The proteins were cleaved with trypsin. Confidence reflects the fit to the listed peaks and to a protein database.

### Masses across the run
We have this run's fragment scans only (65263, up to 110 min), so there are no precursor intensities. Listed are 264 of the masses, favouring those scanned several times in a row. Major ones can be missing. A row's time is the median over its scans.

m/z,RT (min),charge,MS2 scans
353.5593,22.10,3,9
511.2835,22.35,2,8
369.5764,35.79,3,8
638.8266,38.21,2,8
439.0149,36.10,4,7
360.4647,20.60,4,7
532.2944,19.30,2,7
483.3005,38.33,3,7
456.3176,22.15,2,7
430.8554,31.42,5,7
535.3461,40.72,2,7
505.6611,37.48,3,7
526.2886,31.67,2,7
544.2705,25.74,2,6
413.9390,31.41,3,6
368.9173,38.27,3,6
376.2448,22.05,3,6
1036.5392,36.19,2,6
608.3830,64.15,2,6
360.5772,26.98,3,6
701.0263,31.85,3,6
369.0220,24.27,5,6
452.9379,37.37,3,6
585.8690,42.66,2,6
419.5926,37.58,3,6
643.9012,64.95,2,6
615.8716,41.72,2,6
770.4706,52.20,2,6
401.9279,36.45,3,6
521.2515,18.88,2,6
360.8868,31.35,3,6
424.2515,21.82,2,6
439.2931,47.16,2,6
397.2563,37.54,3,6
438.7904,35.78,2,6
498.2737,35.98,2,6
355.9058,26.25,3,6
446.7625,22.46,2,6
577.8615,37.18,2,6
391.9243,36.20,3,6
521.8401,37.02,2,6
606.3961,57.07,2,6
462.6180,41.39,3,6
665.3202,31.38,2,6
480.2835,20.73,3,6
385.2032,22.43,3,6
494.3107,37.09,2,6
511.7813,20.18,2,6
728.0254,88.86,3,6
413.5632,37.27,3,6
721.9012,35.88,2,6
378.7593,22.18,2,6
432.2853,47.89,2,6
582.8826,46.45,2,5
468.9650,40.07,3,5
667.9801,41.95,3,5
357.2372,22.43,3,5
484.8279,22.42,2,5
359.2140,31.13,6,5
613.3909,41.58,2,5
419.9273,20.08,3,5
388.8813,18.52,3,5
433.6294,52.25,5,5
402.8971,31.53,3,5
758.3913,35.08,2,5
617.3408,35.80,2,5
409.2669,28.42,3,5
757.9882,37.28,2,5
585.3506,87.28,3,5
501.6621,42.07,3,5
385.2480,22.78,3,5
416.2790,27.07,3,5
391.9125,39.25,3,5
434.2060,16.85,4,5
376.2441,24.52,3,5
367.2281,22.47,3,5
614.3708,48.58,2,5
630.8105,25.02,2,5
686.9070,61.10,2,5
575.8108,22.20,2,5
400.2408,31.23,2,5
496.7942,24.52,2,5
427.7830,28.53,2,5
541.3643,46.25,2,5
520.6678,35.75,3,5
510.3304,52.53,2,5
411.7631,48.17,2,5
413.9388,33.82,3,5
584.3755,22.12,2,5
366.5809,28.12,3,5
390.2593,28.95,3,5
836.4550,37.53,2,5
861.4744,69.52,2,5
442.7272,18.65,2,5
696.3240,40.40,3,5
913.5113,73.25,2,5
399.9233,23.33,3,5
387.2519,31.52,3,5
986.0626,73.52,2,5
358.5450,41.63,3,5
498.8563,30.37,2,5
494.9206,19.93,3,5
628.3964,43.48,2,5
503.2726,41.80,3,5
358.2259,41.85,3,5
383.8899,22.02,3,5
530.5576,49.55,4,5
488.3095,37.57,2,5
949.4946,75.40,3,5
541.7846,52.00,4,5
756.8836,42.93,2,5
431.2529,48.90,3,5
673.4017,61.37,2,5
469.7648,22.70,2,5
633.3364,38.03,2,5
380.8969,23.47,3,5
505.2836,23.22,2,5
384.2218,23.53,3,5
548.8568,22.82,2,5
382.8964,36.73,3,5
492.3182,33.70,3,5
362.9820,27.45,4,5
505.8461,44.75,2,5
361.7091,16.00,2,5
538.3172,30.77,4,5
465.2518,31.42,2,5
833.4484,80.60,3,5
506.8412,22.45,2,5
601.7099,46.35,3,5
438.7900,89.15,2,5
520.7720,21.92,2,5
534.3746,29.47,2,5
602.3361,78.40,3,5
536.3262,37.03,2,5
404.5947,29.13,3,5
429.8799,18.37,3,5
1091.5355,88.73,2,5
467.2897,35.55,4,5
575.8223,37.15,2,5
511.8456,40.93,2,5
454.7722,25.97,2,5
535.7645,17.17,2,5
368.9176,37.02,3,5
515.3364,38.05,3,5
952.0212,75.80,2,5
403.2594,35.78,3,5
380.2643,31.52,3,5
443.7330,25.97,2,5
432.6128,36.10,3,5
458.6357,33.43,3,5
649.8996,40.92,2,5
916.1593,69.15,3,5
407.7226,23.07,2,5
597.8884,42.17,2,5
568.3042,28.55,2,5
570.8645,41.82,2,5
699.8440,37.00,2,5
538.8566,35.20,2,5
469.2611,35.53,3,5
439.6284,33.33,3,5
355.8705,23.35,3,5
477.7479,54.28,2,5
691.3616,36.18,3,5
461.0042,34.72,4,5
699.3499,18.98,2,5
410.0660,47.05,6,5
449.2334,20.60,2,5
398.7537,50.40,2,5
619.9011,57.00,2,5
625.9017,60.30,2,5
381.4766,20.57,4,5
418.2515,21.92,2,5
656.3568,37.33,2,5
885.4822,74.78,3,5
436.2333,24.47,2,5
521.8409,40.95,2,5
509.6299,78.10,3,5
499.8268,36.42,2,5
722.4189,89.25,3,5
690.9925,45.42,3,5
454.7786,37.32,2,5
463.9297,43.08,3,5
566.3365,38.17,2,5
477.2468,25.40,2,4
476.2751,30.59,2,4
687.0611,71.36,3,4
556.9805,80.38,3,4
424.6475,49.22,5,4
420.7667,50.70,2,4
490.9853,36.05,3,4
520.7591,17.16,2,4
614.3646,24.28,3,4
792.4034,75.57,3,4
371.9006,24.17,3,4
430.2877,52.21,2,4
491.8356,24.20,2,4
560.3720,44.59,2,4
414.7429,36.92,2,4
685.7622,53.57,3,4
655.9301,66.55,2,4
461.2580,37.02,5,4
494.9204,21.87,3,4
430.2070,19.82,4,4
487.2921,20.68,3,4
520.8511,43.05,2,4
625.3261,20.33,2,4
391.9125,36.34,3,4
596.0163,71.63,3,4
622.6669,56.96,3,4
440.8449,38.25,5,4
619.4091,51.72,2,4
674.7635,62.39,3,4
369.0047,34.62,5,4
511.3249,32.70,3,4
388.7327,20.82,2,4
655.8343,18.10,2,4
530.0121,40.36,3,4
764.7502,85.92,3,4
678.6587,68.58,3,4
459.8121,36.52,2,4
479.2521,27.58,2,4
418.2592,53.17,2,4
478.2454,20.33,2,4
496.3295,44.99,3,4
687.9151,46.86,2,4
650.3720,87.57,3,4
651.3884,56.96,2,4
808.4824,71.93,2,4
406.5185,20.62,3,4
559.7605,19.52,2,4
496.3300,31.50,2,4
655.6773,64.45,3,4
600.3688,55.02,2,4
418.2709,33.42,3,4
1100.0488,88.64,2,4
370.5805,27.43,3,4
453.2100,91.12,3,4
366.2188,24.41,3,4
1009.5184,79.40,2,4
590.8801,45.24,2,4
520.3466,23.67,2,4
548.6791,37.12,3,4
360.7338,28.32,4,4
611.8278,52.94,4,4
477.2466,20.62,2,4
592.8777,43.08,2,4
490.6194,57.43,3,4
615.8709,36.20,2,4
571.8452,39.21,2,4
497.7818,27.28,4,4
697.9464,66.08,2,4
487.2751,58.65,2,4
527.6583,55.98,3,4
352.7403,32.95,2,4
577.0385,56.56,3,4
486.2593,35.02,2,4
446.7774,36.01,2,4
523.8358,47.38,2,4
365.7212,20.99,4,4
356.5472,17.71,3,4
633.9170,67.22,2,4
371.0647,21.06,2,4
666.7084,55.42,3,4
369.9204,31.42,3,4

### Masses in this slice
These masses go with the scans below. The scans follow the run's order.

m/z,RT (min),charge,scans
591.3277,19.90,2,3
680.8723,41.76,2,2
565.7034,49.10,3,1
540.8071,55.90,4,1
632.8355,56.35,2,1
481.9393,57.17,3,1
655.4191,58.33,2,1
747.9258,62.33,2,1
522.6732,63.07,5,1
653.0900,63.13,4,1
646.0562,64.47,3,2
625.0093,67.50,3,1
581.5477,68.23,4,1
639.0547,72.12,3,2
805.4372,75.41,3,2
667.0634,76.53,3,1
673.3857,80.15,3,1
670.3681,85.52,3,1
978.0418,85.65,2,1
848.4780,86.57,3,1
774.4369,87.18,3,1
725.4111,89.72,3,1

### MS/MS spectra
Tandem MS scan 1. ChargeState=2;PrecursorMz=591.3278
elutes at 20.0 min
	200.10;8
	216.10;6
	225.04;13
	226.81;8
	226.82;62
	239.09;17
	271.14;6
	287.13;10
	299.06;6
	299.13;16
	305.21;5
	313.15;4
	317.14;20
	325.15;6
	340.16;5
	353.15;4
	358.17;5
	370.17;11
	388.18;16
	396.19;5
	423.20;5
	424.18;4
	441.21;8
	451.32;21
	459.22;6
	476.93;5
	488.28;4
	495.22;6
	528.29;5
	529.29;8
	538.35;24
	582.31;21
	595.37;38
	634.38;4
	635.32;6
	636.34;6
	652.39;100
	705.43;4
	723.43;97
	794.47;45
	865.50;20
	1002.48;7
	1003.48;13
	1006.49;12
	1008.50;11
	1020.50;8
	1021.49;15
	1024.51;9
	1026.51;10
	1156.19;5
Matches:
  TSQAAAGGSK[TMTpro] - 99%
What each peak is:
200.10	internal-QA
216.10	internal-SQ
271.14	internal-QAA
287.13	internal-SQA
299.13	b3-18
305.21	cleaved tag
317.14	b3
358.17	internal-SQAA
370.17	b4-18
388.18	b4
441.21	b5-18
451.32	y1
459.22	b5
488.28	y8-18^2+
538.35	y2
595.37	y3
634.38	y4-18
652.39	y4
723.43	y5
794.47	y6
865.50	y7

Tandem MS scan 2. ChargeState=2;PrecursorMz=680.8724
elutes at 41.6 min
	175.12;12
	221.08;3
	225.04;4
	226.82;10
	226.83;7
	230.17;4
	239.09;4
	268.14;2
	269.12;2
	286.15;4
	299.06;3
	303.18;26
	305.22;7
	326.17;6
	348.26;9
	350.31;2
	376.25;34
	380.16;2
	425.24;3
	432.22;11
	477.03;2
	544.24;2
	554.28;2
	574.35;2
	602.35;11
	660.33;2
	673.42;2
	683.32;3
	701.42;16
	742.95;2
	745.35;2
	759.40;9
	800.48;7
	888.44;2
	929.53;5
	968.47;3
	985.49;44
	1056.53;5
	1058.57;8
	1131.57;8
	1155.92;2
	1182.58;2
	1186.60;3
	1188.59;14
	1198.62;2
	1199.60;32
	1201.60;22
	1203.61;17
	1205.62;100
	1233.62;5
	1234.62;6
Matches:
  [TMTpro]-APEVVEEQR - 99%
What each peak is:
175.12	y1
286.15	y2-17
303.18	y2
305.22	cleaved tag
326.17	internal-PEV
348.26	a1
376.25	b1
425.24	internal-PEVV
432.22	y3
544.24	y4-17
554.28	internal-PEVVE
574.35	a3
602.35	b3
660.33	y5
673.42	a4
683.32	internal-PEVVEE
701.42	b4
759.40	y6
800.48	b5
888.44	y7
929.53	b6
968.47	y8-17
985.49	y8
1058.57	b7

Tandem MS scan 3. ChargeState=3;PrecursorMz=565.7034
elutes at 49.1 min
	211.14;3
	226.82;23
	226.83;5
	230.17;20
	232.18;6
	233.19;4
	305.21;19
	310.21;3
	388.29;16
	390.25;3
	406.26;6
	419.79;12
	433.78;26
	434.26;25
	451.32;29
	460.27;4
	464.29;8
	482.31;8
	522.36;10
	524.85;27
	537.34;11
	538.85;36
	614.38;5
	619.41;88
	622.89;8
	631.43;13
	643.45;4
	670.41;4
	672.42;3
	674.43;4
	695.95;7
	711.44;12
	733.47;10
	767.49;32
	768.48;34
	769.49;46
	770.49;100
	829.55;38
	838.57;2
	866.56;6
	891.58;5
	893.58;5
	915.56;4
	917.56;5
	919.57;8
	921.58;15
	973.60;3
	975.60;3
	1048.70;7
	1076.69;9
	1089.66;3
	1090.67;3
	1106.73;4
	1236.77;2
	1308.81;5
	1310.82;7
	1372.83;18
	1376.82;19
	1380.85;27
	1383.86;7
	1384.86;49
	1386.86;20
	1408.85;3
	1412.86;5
Matches:
  [TMTpro]-EK[TMTpro]PLPAK[TMTpro] - 99%
What each peak is:
305.21	cleaved tag
310.21	y3^2+
406.26	a1
433.78	b2^2+
434.26	b1
451.32	y1
482.31	b3^2+
522.36	y2
538.85	b4^2+
614.38	b6-17^2+
619.41	y3
622.89	b6^2+
631.43	y6^2+
643.45	internal-K[TMTpro]PL
829.55	y5
838.57	a2
866.56	b2
1048.70	a4
1076.69	b4

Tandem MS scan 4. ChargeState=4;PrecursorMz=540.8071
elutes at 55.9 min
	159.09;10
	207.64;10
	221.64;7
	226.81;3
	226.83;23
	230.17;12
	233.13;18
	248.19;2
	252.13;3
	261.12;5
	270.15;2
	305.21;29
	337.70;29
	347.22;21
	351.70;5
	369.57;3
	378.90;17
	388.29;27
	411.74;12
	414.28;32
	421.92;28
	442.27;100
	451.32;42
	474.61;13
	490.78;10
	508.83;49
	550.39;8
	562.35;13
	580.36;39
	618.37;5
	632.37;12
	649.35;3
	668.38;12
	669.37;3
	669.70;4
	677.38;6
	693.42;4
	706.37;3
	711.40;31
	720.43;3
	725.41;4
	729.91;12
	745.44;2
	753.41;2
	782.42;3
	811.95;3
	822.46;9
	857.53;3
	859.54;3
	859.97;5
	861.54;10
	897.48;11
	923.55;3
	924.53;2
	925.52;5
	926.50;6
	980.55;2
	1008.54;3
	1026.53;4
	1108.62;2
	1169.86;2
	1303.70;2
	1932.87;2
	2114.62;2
Matches:
  [TMTpro]-HPYK[TMTpro]EWMEK[TMTpro] - 99%
What each peak is:
159.09	immonium W
221.64	b1^2+
233.13	internal-PY-28
261.12	internal-PY
305.21	cleaved tag
351.70	b3^2+
378.90	b4^3+
414.28	a1
421.92	b5^3+
442.27	b1
451.32	y1
562.35	y2-18
580.36	y2
632.37	b5^2+
693.42	internal-PYK[TMTpro]
711.40	y3
725.41	b6^2+
729.91	y6^2+
782.42	b7-17^2+
822.46	internal-PYK[TMTpro]E
859.97	y8^2+
897.48	y4
1026.53	y5

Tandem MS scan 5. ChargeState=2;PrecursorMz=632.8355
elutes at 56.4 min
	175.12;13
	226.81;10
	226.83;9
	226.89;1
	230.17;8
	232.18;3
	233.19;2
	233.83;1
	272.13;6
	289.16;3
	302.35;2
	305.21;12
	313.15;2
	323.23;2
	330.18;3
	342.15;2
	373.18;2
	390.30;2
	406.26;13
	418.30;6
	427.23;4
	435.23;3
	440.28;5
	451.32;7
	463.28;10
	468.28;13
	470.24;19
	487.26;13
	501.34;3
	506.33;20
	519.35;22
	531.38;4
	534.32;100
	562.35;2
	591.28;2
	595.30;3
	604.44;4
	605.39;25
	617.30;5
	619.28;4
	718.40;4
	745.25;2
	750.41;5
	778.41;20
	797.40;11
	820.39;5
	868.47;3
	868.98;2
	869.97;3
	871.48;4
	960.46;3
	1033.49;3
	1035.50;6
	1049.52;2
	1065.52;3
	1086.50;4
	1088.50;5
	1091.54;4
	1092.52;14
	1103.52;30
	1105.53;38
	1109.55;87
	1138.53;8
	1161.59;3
Matches: no reliable match

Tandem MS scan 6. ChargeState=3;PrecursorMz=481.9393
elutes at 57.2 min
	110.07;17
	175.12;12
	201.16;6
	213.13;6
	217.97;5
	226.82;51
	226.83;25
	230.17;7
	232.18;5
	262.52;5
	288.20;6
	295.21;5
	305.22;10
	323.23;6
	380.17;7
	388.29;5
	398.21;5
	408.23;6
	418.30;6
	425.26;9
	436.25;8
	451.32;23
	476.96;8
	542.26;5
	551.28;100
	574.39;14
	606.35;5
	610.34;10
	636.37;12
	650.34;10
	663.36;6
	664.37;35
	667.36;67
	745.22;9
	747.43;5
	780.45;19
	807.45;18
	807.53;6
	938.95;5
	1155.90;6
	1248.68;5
Matches:
  [TMTpro]-MDIIGGQHLR - 99%
What each peak is:
110.07	immonium H
175.12	y1
213.13	y3^2+
288.20	y2
305.22	cleaved tag
380.17	internal-GGQH
408.23	y3-17
425.26	y3
436.25	b1
551.28	b2
610.34	y5
636.37	a3
650.34	y6-17
664.37	b3
667.36	y6
780.45	y7

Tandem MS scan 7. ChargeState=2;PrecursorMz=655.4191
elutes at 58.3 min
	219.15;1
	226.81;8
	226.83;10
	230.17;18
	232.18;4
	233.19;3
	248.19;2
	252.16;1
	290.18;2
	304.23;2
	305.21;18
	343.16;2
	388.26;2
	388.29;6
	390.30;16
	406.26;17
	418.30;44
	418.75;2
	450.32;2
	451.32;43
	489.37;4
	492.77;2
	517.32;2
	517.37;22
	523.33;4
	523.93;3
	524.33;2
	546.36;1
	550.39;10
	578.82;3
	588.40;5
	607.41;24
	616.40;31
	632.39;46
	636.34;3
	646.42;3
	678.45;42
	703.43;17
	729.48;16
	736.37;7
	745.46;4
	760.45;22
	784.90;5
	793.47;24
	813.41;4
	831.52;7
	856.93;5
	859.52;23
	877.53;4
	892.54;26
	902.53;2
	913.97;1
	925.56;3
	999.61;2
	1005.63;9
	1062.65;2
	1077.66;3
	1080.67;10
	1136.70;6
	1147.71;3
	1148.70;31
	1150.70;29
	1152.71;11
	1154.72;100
Matches:
  [TMTpro]-LVDAGVK[TMTpro] - 99%
What each peak is:
305.21	cleaved tag
343.16	internal-VDAG
390.30	a1
418.30	b1
451.32	y1
489.37	a2
517.37	b2
550.39	y2
607.41	y3
632.39	b3
646.42	precursor-18^2+
678.45	y4
703.43	b4
760.45	b5
793.47	y5
831.52	a6
859.52	b6
892.54	y6

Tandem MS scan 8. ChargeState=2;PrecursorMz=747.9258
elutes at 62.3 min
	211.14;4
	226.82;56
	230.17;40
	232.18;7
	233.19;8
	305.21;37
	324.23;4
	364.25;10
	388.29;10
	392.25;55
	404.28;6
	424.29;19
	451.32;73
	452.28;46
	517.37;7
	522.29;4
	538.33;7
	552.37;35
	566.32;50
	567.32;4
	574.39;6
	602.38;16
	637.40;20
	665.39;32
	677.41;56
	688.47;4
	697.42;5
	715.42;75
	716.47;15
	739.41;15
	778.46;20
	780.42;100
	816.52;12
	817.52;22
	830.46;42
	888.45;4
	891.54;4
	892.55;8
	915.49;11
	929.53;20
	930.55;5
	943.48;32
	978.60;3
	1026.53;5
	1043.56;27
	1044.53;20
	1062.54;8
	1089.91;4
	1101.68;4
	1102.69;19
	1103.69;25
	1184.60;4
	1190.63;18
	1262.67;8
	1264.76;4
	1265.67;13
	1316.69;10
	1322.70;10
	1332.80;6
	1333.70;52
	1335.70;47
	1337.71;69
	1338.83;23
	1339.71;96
Matches:
  [TMTpro]-FNVDYTK[TMTpro] - 99%
What each peak is:
305.21	cleaved tag
424.29	a1
451.32	y1
452.28	b1
538.33	a2
552.37	y2
566.32	b2
637.40	a3
665.39	b3
697.42	y3-18
715.42	y3
739.41	precursor-17^2+
780.42	b4
830.46	y4
915.49	a5
929.53	y5
943.48	b5
1043.56	y6
1044.53	b6
Probable co-eluting peptide: [TMTpro]-SPLLTPEK[TMTpro] (2+), giving b3 602.38, y3 677.41, y4 778.46, b5 816.52, y5 891.54, y7 1101.68

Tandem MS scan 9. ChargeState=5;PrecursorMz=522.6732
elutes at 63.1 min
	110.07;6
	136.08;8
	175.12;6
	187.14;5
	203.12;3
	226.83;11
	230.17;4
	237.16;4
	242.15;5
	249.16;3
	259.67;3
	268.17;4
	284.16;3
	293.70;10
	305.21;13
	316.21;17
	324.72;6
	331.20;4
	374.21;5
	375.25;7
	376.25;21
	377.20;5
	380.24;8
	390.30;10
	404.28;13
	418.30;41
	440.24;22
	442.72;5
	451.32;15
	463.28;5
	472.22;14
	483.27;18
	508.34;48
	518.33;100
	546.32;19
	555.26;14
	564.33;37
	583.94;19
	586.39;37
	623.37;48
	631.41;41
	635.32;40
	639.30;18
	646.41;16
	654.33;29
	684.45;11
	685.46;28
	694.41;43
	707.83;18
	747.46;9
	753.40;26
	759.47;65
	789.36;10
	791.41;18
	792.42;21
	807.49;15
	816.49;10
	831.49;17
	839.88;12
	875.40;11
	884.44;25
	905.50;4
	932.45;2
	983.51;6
Matches:
  [TMTpro]-ILDTLATYHEQHRDEPGPGR - 99%
What each peak is:
110.07	immonium H
136.08	immonium Y
175.12	y1
305.21	cleaved tag
390.30	a1
418.30	b1
472.22	y12^3+
483.27	y5
583.94	y15^3+
639.30	y11^2+
646.41	b3
707.83	y12^2+
747.46	b4
789.36	y13^2+
839.88	y14^2+
875.40	y15^2+
Probable co-eluting peptide: [TMTpro]-APLVMVVDHQR (3+), giving y3 440.24, y4 555.26, b3 586.39, y5 654.33, b4 685.46, y6 753.40, b5 816.49, y7 884.44, y8 983.51

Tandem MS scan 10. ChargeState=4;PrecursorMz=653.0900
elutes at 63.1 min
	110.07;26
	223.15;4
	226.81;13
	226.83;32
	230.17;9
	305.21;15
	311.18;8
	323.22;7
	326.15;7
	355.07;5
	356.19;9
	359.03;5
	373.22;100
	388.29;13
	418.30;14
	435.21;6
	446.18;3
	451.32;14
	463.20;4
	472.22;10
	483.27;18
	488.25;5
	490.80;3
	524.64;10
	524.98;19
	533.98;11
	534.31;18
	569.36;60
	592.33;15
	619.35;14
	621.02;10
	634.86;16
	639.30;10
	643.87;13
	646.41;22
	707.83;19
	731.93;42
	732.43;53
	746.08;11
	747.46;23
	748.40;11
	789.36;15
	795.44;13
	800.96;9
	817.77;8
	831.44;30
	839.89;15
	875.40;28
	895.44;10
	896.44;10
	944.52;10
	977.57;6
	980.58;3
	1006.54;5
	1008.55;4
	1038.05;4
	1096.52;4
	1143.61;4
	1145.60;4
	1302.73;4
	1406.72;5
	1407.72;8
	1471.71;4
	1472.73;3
The same neutral mass as scan 9, at another charge and at about the same time. The peaks in common include that scan's b4, y5, y11^2+, y12^2+, y12^3+, y13^2+, y14^2+ and y15^2+.
Matches:
  [TMTpro]-ILDTLATYHEQHRDEPGPGR - 99%
What each peak is:
110.07	immonium H
305.21	cleaved tag
311.18	y3-18
418.30	b1
472.22	y12^3+
483.27	y5
639.30	y11^2+
646.41	b3
707.83	y12^2+
747.46	b4
789.36	y13^2+
839.89	y14^2+
875.40	y15^2+
1096.52	y19^2+
Probable co-eluting peptide: [TMTpro]-SAELK[TMTpro]PGGNHIM[Oxidation]LFDPTR (4+), giving y3 373.22, y4 488.25, b3 592.33, y6 748.40, y7 895.44

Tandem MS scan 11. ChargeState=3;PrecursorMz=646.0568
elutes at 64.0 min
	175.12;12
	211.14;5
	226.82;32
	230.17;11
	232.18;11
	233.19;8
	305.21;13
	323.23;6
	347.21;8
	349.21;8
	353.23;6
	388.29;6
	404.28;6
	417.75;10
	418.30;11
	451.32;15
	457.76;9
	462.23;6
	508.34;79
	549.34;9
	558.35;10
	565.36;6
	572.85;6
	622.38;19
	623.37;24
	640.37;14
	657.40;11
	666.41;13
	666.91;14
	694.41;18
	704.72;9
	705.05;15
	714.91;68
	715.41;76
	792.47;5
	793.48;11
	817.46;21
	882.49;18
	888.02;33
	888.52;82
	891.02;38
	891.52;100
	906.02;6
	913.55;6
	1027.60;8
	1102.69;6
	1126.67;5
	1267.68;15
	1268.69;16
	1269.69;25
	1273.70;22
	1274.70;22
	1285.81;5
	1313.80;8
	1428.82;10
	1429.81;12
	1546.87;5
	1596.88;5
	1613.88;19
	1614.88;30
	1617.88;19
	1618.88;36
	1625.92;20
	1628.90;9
Matches:
  [TMTpro]-LMERPIVVAN[Deamidated]GK[TMTpro] - 99%
What each peak is:
305.21	cleaved tag
417.75	b4^2+
418.30	b1
451.32	y1
457.76	b5-17^2+
508.34	y2
549.34	b2
623.37	y3
657.40	b9^2+
694.41	y4
714.91	b10^2+
715.41	b10^2+ isotope
793.48	y5
817.46	b4-17
1027.60	b6-17
1102.69	y8
1126.67	b7-17
1285.81	a9
1313.80	b9
1428.82	b10
1429.81	b10 isotope

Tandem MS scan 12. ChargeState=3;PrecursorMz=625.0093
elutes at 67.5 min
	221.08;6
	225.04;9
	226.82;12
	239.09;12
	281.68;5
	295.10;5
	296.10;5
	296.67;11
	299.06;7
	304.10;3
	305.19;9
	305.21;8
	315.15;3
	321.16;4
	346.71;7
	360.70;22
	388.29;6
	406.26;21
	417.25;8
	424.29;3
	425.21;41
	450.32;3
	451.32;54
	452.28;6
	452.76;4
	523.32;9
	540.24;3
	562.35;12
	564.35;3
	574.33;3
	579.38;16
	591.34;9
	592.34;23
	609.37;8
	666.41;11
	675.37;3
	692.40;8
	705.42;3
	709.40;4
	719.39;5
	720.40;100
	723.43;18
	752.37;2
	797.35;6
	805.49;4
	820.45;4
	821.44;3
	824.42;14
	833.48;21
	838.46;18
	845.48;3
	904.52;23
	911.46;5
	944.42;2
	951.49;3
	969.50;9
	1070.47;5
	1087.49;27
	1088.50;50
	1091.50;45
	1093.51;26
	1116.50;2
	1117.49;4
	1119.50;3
Matches:
  [TMTpro]-TWQIAMDGSQK[TMTpro] - 99%
What each peak is:
281.68	y2-17^2+
304.10	internal-MDG
305.21	cleaved tag
315.15	internal-WQ
406.26	b1
451.32	y1
562.35	y2-17
564.35	a2
574.33	b2-18
579.38	y2
592.34	b2
666.41	y3
692.40	a3
705.42	y4-18
720.40	b3
723.43	y4
805.49	a4
820.45	y5-18
821.44	y5-17
833.48	b4
838.46	y5
904.52	b5
951.49	y6-18
969.50	y6
Probable co-eluting peptide: [TMTpro]-FAWDSYR (2+), giving y3 425.21, b2 523.32, y4 540.24, b3 709.40, y6 797.35, b4 824.42, b5 911.46

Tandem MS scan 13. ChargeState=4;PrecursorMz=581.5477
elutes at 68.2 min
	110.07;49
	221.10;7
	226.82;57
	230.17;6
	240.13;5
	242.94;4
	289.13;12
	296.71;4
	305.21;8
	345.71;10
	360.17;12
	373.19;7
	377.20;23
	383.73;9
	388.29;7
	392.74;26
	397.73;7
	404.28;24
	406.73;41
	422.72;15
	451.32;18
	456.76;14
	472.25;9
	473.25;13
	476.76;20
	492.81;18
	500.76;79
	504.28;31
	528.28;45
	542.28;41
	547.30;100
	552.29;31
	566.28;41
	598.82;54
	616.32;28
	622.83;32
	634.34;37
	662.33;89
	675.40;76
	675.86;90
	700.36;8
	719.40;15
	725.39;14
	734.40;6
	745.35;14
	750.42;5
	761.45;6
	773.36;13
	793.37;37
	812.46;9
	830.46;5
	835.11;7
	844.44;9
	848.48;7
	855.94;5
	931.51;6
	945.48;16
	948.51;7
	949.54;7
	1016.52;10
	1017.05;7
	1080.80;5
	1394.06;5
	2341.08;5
Matches:
  [TMTpro]-VVGDHMGMLATVM[Oxidation]NGLAMR - 99%
What each peak is:
110.07	immonium H
289.13	y2-17
305.21	cleaved tag
360.17	y3-17
377.20	y3
397.73	b5-18^2+
404.28	b1
406.73	b5^2+
472.25	b6^2+
500.76	b7^2+
547.30	y5
566.28	b8^2+
622.83	b9^2+
662.33	y12^2+
675.40	b4
812.46	b5

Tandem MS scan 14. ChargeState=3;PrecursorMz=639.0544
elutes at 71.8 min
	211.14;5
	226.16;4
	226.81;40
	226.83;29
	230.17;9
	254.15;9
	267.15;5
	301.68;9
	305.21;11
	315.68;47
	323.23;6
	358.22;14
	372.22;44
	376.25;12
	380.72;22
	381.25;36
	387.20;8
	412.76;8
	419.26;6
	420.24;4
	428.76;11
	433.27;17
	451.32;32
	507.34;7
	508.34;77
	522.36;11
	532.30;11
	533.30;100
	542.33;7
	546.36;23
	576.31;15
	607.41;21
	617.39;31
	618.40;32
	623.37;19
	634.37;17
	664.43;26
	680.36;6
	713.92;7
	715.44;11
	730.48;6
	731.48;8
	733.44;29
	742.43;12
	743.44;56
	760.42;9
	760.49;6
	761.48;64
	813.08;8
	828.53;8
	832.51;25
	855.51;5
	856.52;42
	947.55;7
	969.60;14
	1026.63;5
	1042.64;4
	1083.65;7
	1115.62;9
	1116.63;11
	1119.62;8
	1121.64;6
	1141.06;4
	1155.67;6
Matches:
  [TMTpro]-SEIVVPLIHN[Deamidated]GK[TMTpro] - 99%
What each peak is:
305.21	cleaved tag
380.72	y4^2+
451.32	y1
508.34	y2
542.33	y7^2+
576.31	internal-PLIHN[Deamidated]
623.37	y3
634.37	b3
733.44	b4
760.42	y4
832.51	b5
1042.64	b7
1083.65	y7

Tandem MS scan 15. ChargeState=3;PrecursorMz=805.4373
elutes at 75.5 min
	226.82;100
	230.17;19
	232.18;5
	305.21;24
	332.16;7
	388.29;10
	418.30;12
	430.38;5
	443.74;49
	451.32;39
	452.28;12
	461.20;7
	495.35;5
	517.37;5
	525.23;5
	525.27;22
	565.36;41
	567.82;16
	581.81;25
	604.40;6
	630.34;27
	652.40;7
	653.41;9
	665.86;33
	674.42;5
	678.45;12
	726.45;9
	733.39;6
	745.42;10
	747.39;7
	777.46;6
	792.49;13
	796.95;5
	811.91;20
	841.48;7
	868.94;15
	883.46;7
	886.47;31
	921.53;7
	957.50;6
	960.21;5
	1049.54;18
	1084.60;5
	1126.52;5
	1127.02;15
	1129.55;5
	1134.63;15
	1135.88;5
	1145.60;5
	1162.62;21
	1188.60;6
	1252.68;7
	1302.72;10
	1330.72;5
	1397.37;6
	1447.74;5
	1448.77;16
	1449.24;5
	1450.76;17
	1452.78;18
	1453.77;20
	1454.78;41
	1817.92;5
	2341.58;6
Matches:
  [TMTpro]-RYFDYIPAYENLNK[TMTpro] - 99%
What each peak is:
305.21	cleaved tag
332.16	internal-PAY
443.74	b4^2+
451.32	y1
461.20	internal-PAYE
525.27	b5^2+
565.36	y2
581.81	b6^2+
630.34	b7^2+
665.86	b8^2+
678.45	y3
747.39	b9^2+
792.49	y4
811.91	b10^2+
868.94	b11^2+
886.47	b4
921.53	y5
1049.54	b5
1084.60	y6
1145.60	b6-17
1162.62	b6
1252.68	y8
1302.72	a8
1330.72	b8

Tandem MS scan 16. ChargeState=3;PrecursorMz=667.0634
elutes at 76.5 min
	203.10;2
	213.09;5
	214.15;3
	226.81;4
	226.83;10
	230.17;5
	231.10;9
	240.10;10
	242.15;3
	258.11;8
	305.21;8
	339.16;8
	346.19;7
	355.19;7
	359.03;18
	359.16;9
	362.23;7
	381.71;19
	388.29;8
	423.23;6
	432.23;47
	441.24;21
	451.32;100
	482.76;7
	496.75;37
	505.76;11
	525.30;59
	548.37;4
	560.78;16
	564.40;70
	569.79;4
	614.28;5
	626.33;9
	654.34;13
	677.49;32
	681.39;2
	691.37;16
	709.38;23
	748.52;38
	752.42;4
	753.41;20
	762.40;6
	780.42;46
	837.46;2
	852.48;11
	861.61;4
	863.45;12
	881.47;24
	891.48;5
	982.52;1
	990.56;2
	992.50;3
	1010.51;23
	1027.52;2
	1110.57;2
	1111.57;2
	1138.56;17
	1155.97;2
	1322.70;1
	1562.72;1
Matches:
  [TMTpro]-GYPSATEQIALLK[TMTpro] - 99%
What each peak is:
203.10	internal-TE-28
213.09	internal-TE-18
214.15	internal-QI-28
231.10	internal-TE
240.10	internal-EQ-18
242.15	internal-QI
258.11	internal-EQ
305.21	cleaved tag
359.16	internal-TEQ
362.23	b1
451.32	y1
525.30	b2
564.40	y2
614.28	internal-PSATEQ
677.49	y3
681.39	a4
691.37	b4-18
709.38	b4
748.52	y4
752.42	a5
762.40	b5-18
780.42	b5
861.61	y5
863.45	b6-18
881.47	b6
982.52	a7
992.50	b7-18
1010.51	b7
1110.57	a8
1111.57	a8 isotope
1138.56	b8
1322.70	b10

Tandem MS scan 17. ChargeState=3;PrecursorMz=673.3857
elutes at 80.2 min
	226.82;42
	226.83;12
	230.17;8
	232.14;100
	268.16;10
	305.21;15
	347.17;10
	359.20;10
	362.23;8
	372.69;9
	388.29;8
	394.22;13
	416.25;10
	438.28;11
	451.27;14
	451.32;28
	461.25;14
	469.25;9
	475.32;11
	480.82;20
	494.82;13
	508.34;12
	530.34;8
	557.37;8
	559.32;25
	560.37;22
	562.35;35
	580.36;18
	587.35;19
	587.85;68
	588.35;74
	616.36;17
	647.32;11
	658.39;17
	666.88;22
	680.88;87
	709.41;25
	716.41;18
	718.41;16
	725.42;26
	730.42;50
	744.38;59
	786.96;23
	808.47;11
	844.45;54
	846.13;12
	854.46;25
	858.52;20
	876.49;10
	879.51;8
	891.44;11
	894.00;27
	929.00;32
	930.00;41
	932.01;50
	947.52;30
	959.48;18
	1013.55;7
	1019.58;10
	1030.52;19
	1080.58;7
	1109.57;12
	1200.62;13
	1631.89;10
Matches:
  [TMTpro]-RLIMGLADGEVLVDGR - 99%
What each peak is:
232.14	y2
305.21	cleaved tag
347.17	y3
438.28	b5^2+
494.82	b6^2+
530.34	b7^2+
557.37	b2-17
559.32	y5
587.85	b8^2+
588.35	b8^2+ isotope
616.36	b9^2+
658.39	y6
680.88	b10^2+
730.42	b11^2+
786.96	b12^2+
844.45	y8
858.52	b5-17
894.00	b14^2+
959.48	y9
1030.52	y10
1200.62	y12
Probable co-eluting peptide: [TMTpro]-GISYETATFPWAASGR (3+), giving y5 461.25, b2 475.32, b3 562.35, y6 647.32, b4 725.42, y7 744.38, b5 854.46, y8 891.44

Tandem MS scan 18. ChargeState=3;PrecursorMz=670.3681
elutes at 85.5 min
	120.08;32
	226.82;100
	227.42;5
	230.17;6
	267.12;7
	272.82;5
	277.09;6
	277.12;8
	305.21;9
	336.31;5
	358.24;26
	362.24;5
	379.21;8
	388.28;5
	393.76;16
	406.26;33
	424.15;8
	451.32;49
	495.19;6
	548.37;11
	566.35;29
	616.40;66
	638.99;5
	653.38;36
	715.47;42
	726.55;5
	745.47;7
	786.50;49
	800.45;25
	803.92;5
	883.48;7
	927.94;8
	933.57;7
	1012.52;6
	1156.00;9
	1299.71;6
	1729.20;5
Matches:
  [TMTpro]-TPLVAFEM[Oxidation]FSDK[TMTpro] - 99%
What each peak is:
120.08	immonium F
277.09	internal-EM[Oxidation]
277.12	internal-FE
305.21	cleaved tag
406.26	b1
424.15	internal-FEM[Oxidation]
451.32	y1
495.19	internal-AFEM[Oxidation]
566.35	y2
616.40	b3
653.38	y3
715.47	b4
786.50	b5
800.45	y4
883.48	y5-64
933.57	b6
1012.52	y6-64

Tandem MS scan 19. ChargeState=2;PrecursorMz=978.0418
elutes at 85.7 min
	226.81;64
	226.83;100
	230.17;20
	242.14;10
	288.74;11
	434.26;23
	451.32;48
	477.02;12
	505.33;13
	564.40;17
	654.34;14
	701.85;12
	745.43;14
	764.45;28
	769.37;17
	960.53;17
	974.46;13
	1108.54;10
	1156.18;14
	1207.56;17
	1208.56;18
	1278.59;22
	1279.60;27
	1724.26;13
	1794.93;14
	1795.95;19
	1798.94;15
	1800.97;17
Matches:
  [TMTpro]-EGYDGFYAALLK[TMTpro] - 99%
What each peak is:
434.26	b1
451.32	y1
564.40	y2
654.34	b3
769.37	b4
1207.56	b8
1208.56	b8 isotope
1278.59	b9
1279.60	b9 isotope

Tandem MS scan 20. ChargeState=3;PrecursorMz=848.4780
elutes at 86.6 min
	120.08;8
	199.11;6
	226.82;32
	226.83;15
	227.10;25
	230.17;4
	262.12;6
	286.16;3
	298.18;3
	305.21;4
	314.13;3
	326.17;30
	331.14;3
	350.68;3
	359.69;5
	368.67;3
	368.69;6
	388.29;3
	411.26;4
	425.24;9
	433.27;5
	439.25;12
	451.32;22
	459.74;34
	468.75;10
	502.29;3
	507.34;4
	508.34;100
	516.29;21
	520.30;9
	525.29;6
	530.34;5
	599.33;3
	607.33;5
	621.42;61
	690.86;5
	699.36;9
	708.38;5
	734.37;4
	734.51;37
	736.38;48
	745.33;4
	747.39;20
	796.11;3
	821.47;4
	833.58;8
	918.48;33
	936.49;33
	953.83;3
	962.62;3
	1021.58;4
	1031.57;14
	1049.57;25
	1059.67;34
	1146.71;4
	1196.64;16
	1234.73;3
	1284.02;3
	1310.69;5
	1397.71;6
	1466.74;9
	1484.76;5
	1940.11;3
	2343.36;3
Matches:
  [TMTpro]-GASSEISLFNSSPEVILGK[TMTpro] - 99%
What each peak is:
120.08	immonium F
199.11	internal-PE-28
227.10	internal-PE
262.12	internal-FN
305.21	cleaved tag
314.13	internal-SPE
326.17	internal-PEV
433.27	b2
439.25	internal-PEVI
451.32	y1
502.29	b3-18
508.34	y2
520.30	b3
530.34	y7^2+
607.33	b4
621.42	y3
708.38	a5
734.51	y4
736.38	b5
833.58	y5
918.48	b7-18
936.49	b7
962.62	y6
1021.58	a8
1031.57	b8-18
1049.57	b8
1059.67	y7
1146.71	y8
1196.64	b9
1310.69	b10
1397.71	b11
1466.74	b12-18
1484.76	b12

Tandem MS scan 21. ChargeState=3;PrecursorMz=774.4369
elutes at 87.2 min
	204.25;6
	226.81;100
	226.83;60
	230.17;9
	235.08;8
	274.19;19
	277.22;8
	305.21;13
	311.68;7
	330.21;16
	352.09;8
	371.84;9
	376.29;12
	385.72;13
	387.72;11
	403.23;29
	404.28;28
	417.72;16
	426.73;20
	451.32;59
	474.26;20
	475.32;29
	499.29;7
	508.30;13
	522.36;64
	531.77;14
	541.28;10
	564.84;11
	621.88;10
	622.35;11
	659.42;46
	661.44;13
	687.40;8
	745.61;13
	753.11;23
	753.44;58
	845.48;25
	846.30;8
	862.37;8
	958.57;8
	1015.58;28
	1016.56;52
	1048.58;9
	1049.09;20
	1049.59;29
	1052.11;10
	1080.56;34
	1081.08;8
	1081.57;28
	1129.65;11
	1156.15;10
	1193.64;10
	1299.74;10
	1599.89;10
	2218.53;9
Matches:
  [TMTpro]-VAM[Oxidation]ETLDLLGLADHAK[TMTpro] - 99%
What each peak is:
305.21	cleaved tag
330.21	y3^2+
376.29	a1
387.72	y4^2+
404.28	b1
451.32	y1
475.32	b2
499.29	y7-18^2+
508.30	y7^2+
522.36	y2
564.84	y8^2+
622.35	b3
659.42	y3
687.40	b4-64
753.11	precursor-64^3+
753.44	precursor-64^3+ isotope
845.48	y5
958.57	y6
1015.58	y7
1016.56	b7-64
1080.56	b7
1193.64	b8

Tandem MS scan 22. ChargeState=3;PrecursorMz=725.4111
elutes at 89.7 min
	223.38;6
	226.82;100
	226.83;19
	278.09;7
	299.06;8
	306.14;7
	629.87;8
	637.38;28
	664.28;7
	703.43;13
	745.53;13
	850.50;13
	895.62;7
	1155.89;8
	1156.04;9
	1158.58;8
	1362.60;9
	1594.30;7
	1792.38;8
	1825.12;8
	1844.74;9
Matches: no reliable match

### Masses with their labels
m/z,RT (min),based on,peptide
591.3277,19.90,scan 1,TSQAAAGGSK[TMTpro]
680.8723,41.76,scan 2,[TMTpro]-APEVVEEQR
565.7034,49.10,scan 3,[TMTpro]-EK[TMTpro]PLPAK[TMTpro]
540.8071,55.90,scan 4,[TMTpro]-HPYK[TMTpro]EWMEK[TMTpro]
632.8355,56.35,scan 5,unknown
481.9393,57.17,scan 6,[TMTpro]-MDIIGGQHLR
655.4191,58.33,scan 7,[TMTpro]-LVDAGVK[TMTpro]
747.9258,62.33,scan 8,[TMTpro]-FNVDYTK[TMTpro]
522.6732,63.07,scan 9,[TMTpro]-ILDTLATYHEQHRDEPGPGR
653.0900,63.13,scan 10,[TMTpro]-ILDTLATYHEQHRDEPGPGR
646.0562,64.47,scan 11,[TMTpro]-LMERPIVVAN[Deamidated]GK[TMTpro]
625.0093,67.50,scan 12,[TMTpro]-TWQIAMDGSQK[TMTpro]
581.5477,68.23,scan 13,[TMTpro]-VVGDHMGMLATVM[Oxidation]NGLAMR
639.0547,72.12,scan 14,[TMTpro]-SEIVVPLIHN[Deamidated]GK[TMTpro]
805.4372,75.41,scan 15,[TMTpro]-RYFDYIPAYENLNK[TMTpro]
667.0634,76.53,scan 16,[TMTpro]-GYPSATEQIALLK[TMTpro]
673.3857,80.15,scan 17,[TMTpro]-RLIMGLADGEVLVDGR
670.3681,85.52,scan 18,[TMTpro]-TPLVAFEM[Oxidation]FSDK[TMTpro]
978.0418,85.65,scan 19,[TMTpro]-EGYDGFYAALLK[TMTpro]
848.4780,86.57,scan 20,[TMTpro]-GASSEISLFNSSPEVILGK[TMTpro]
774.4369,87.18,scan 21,[TMTpro]-VAM[Oxidation]ETLDLLGLADHAK[TMTpro]
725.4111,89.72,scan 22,unknown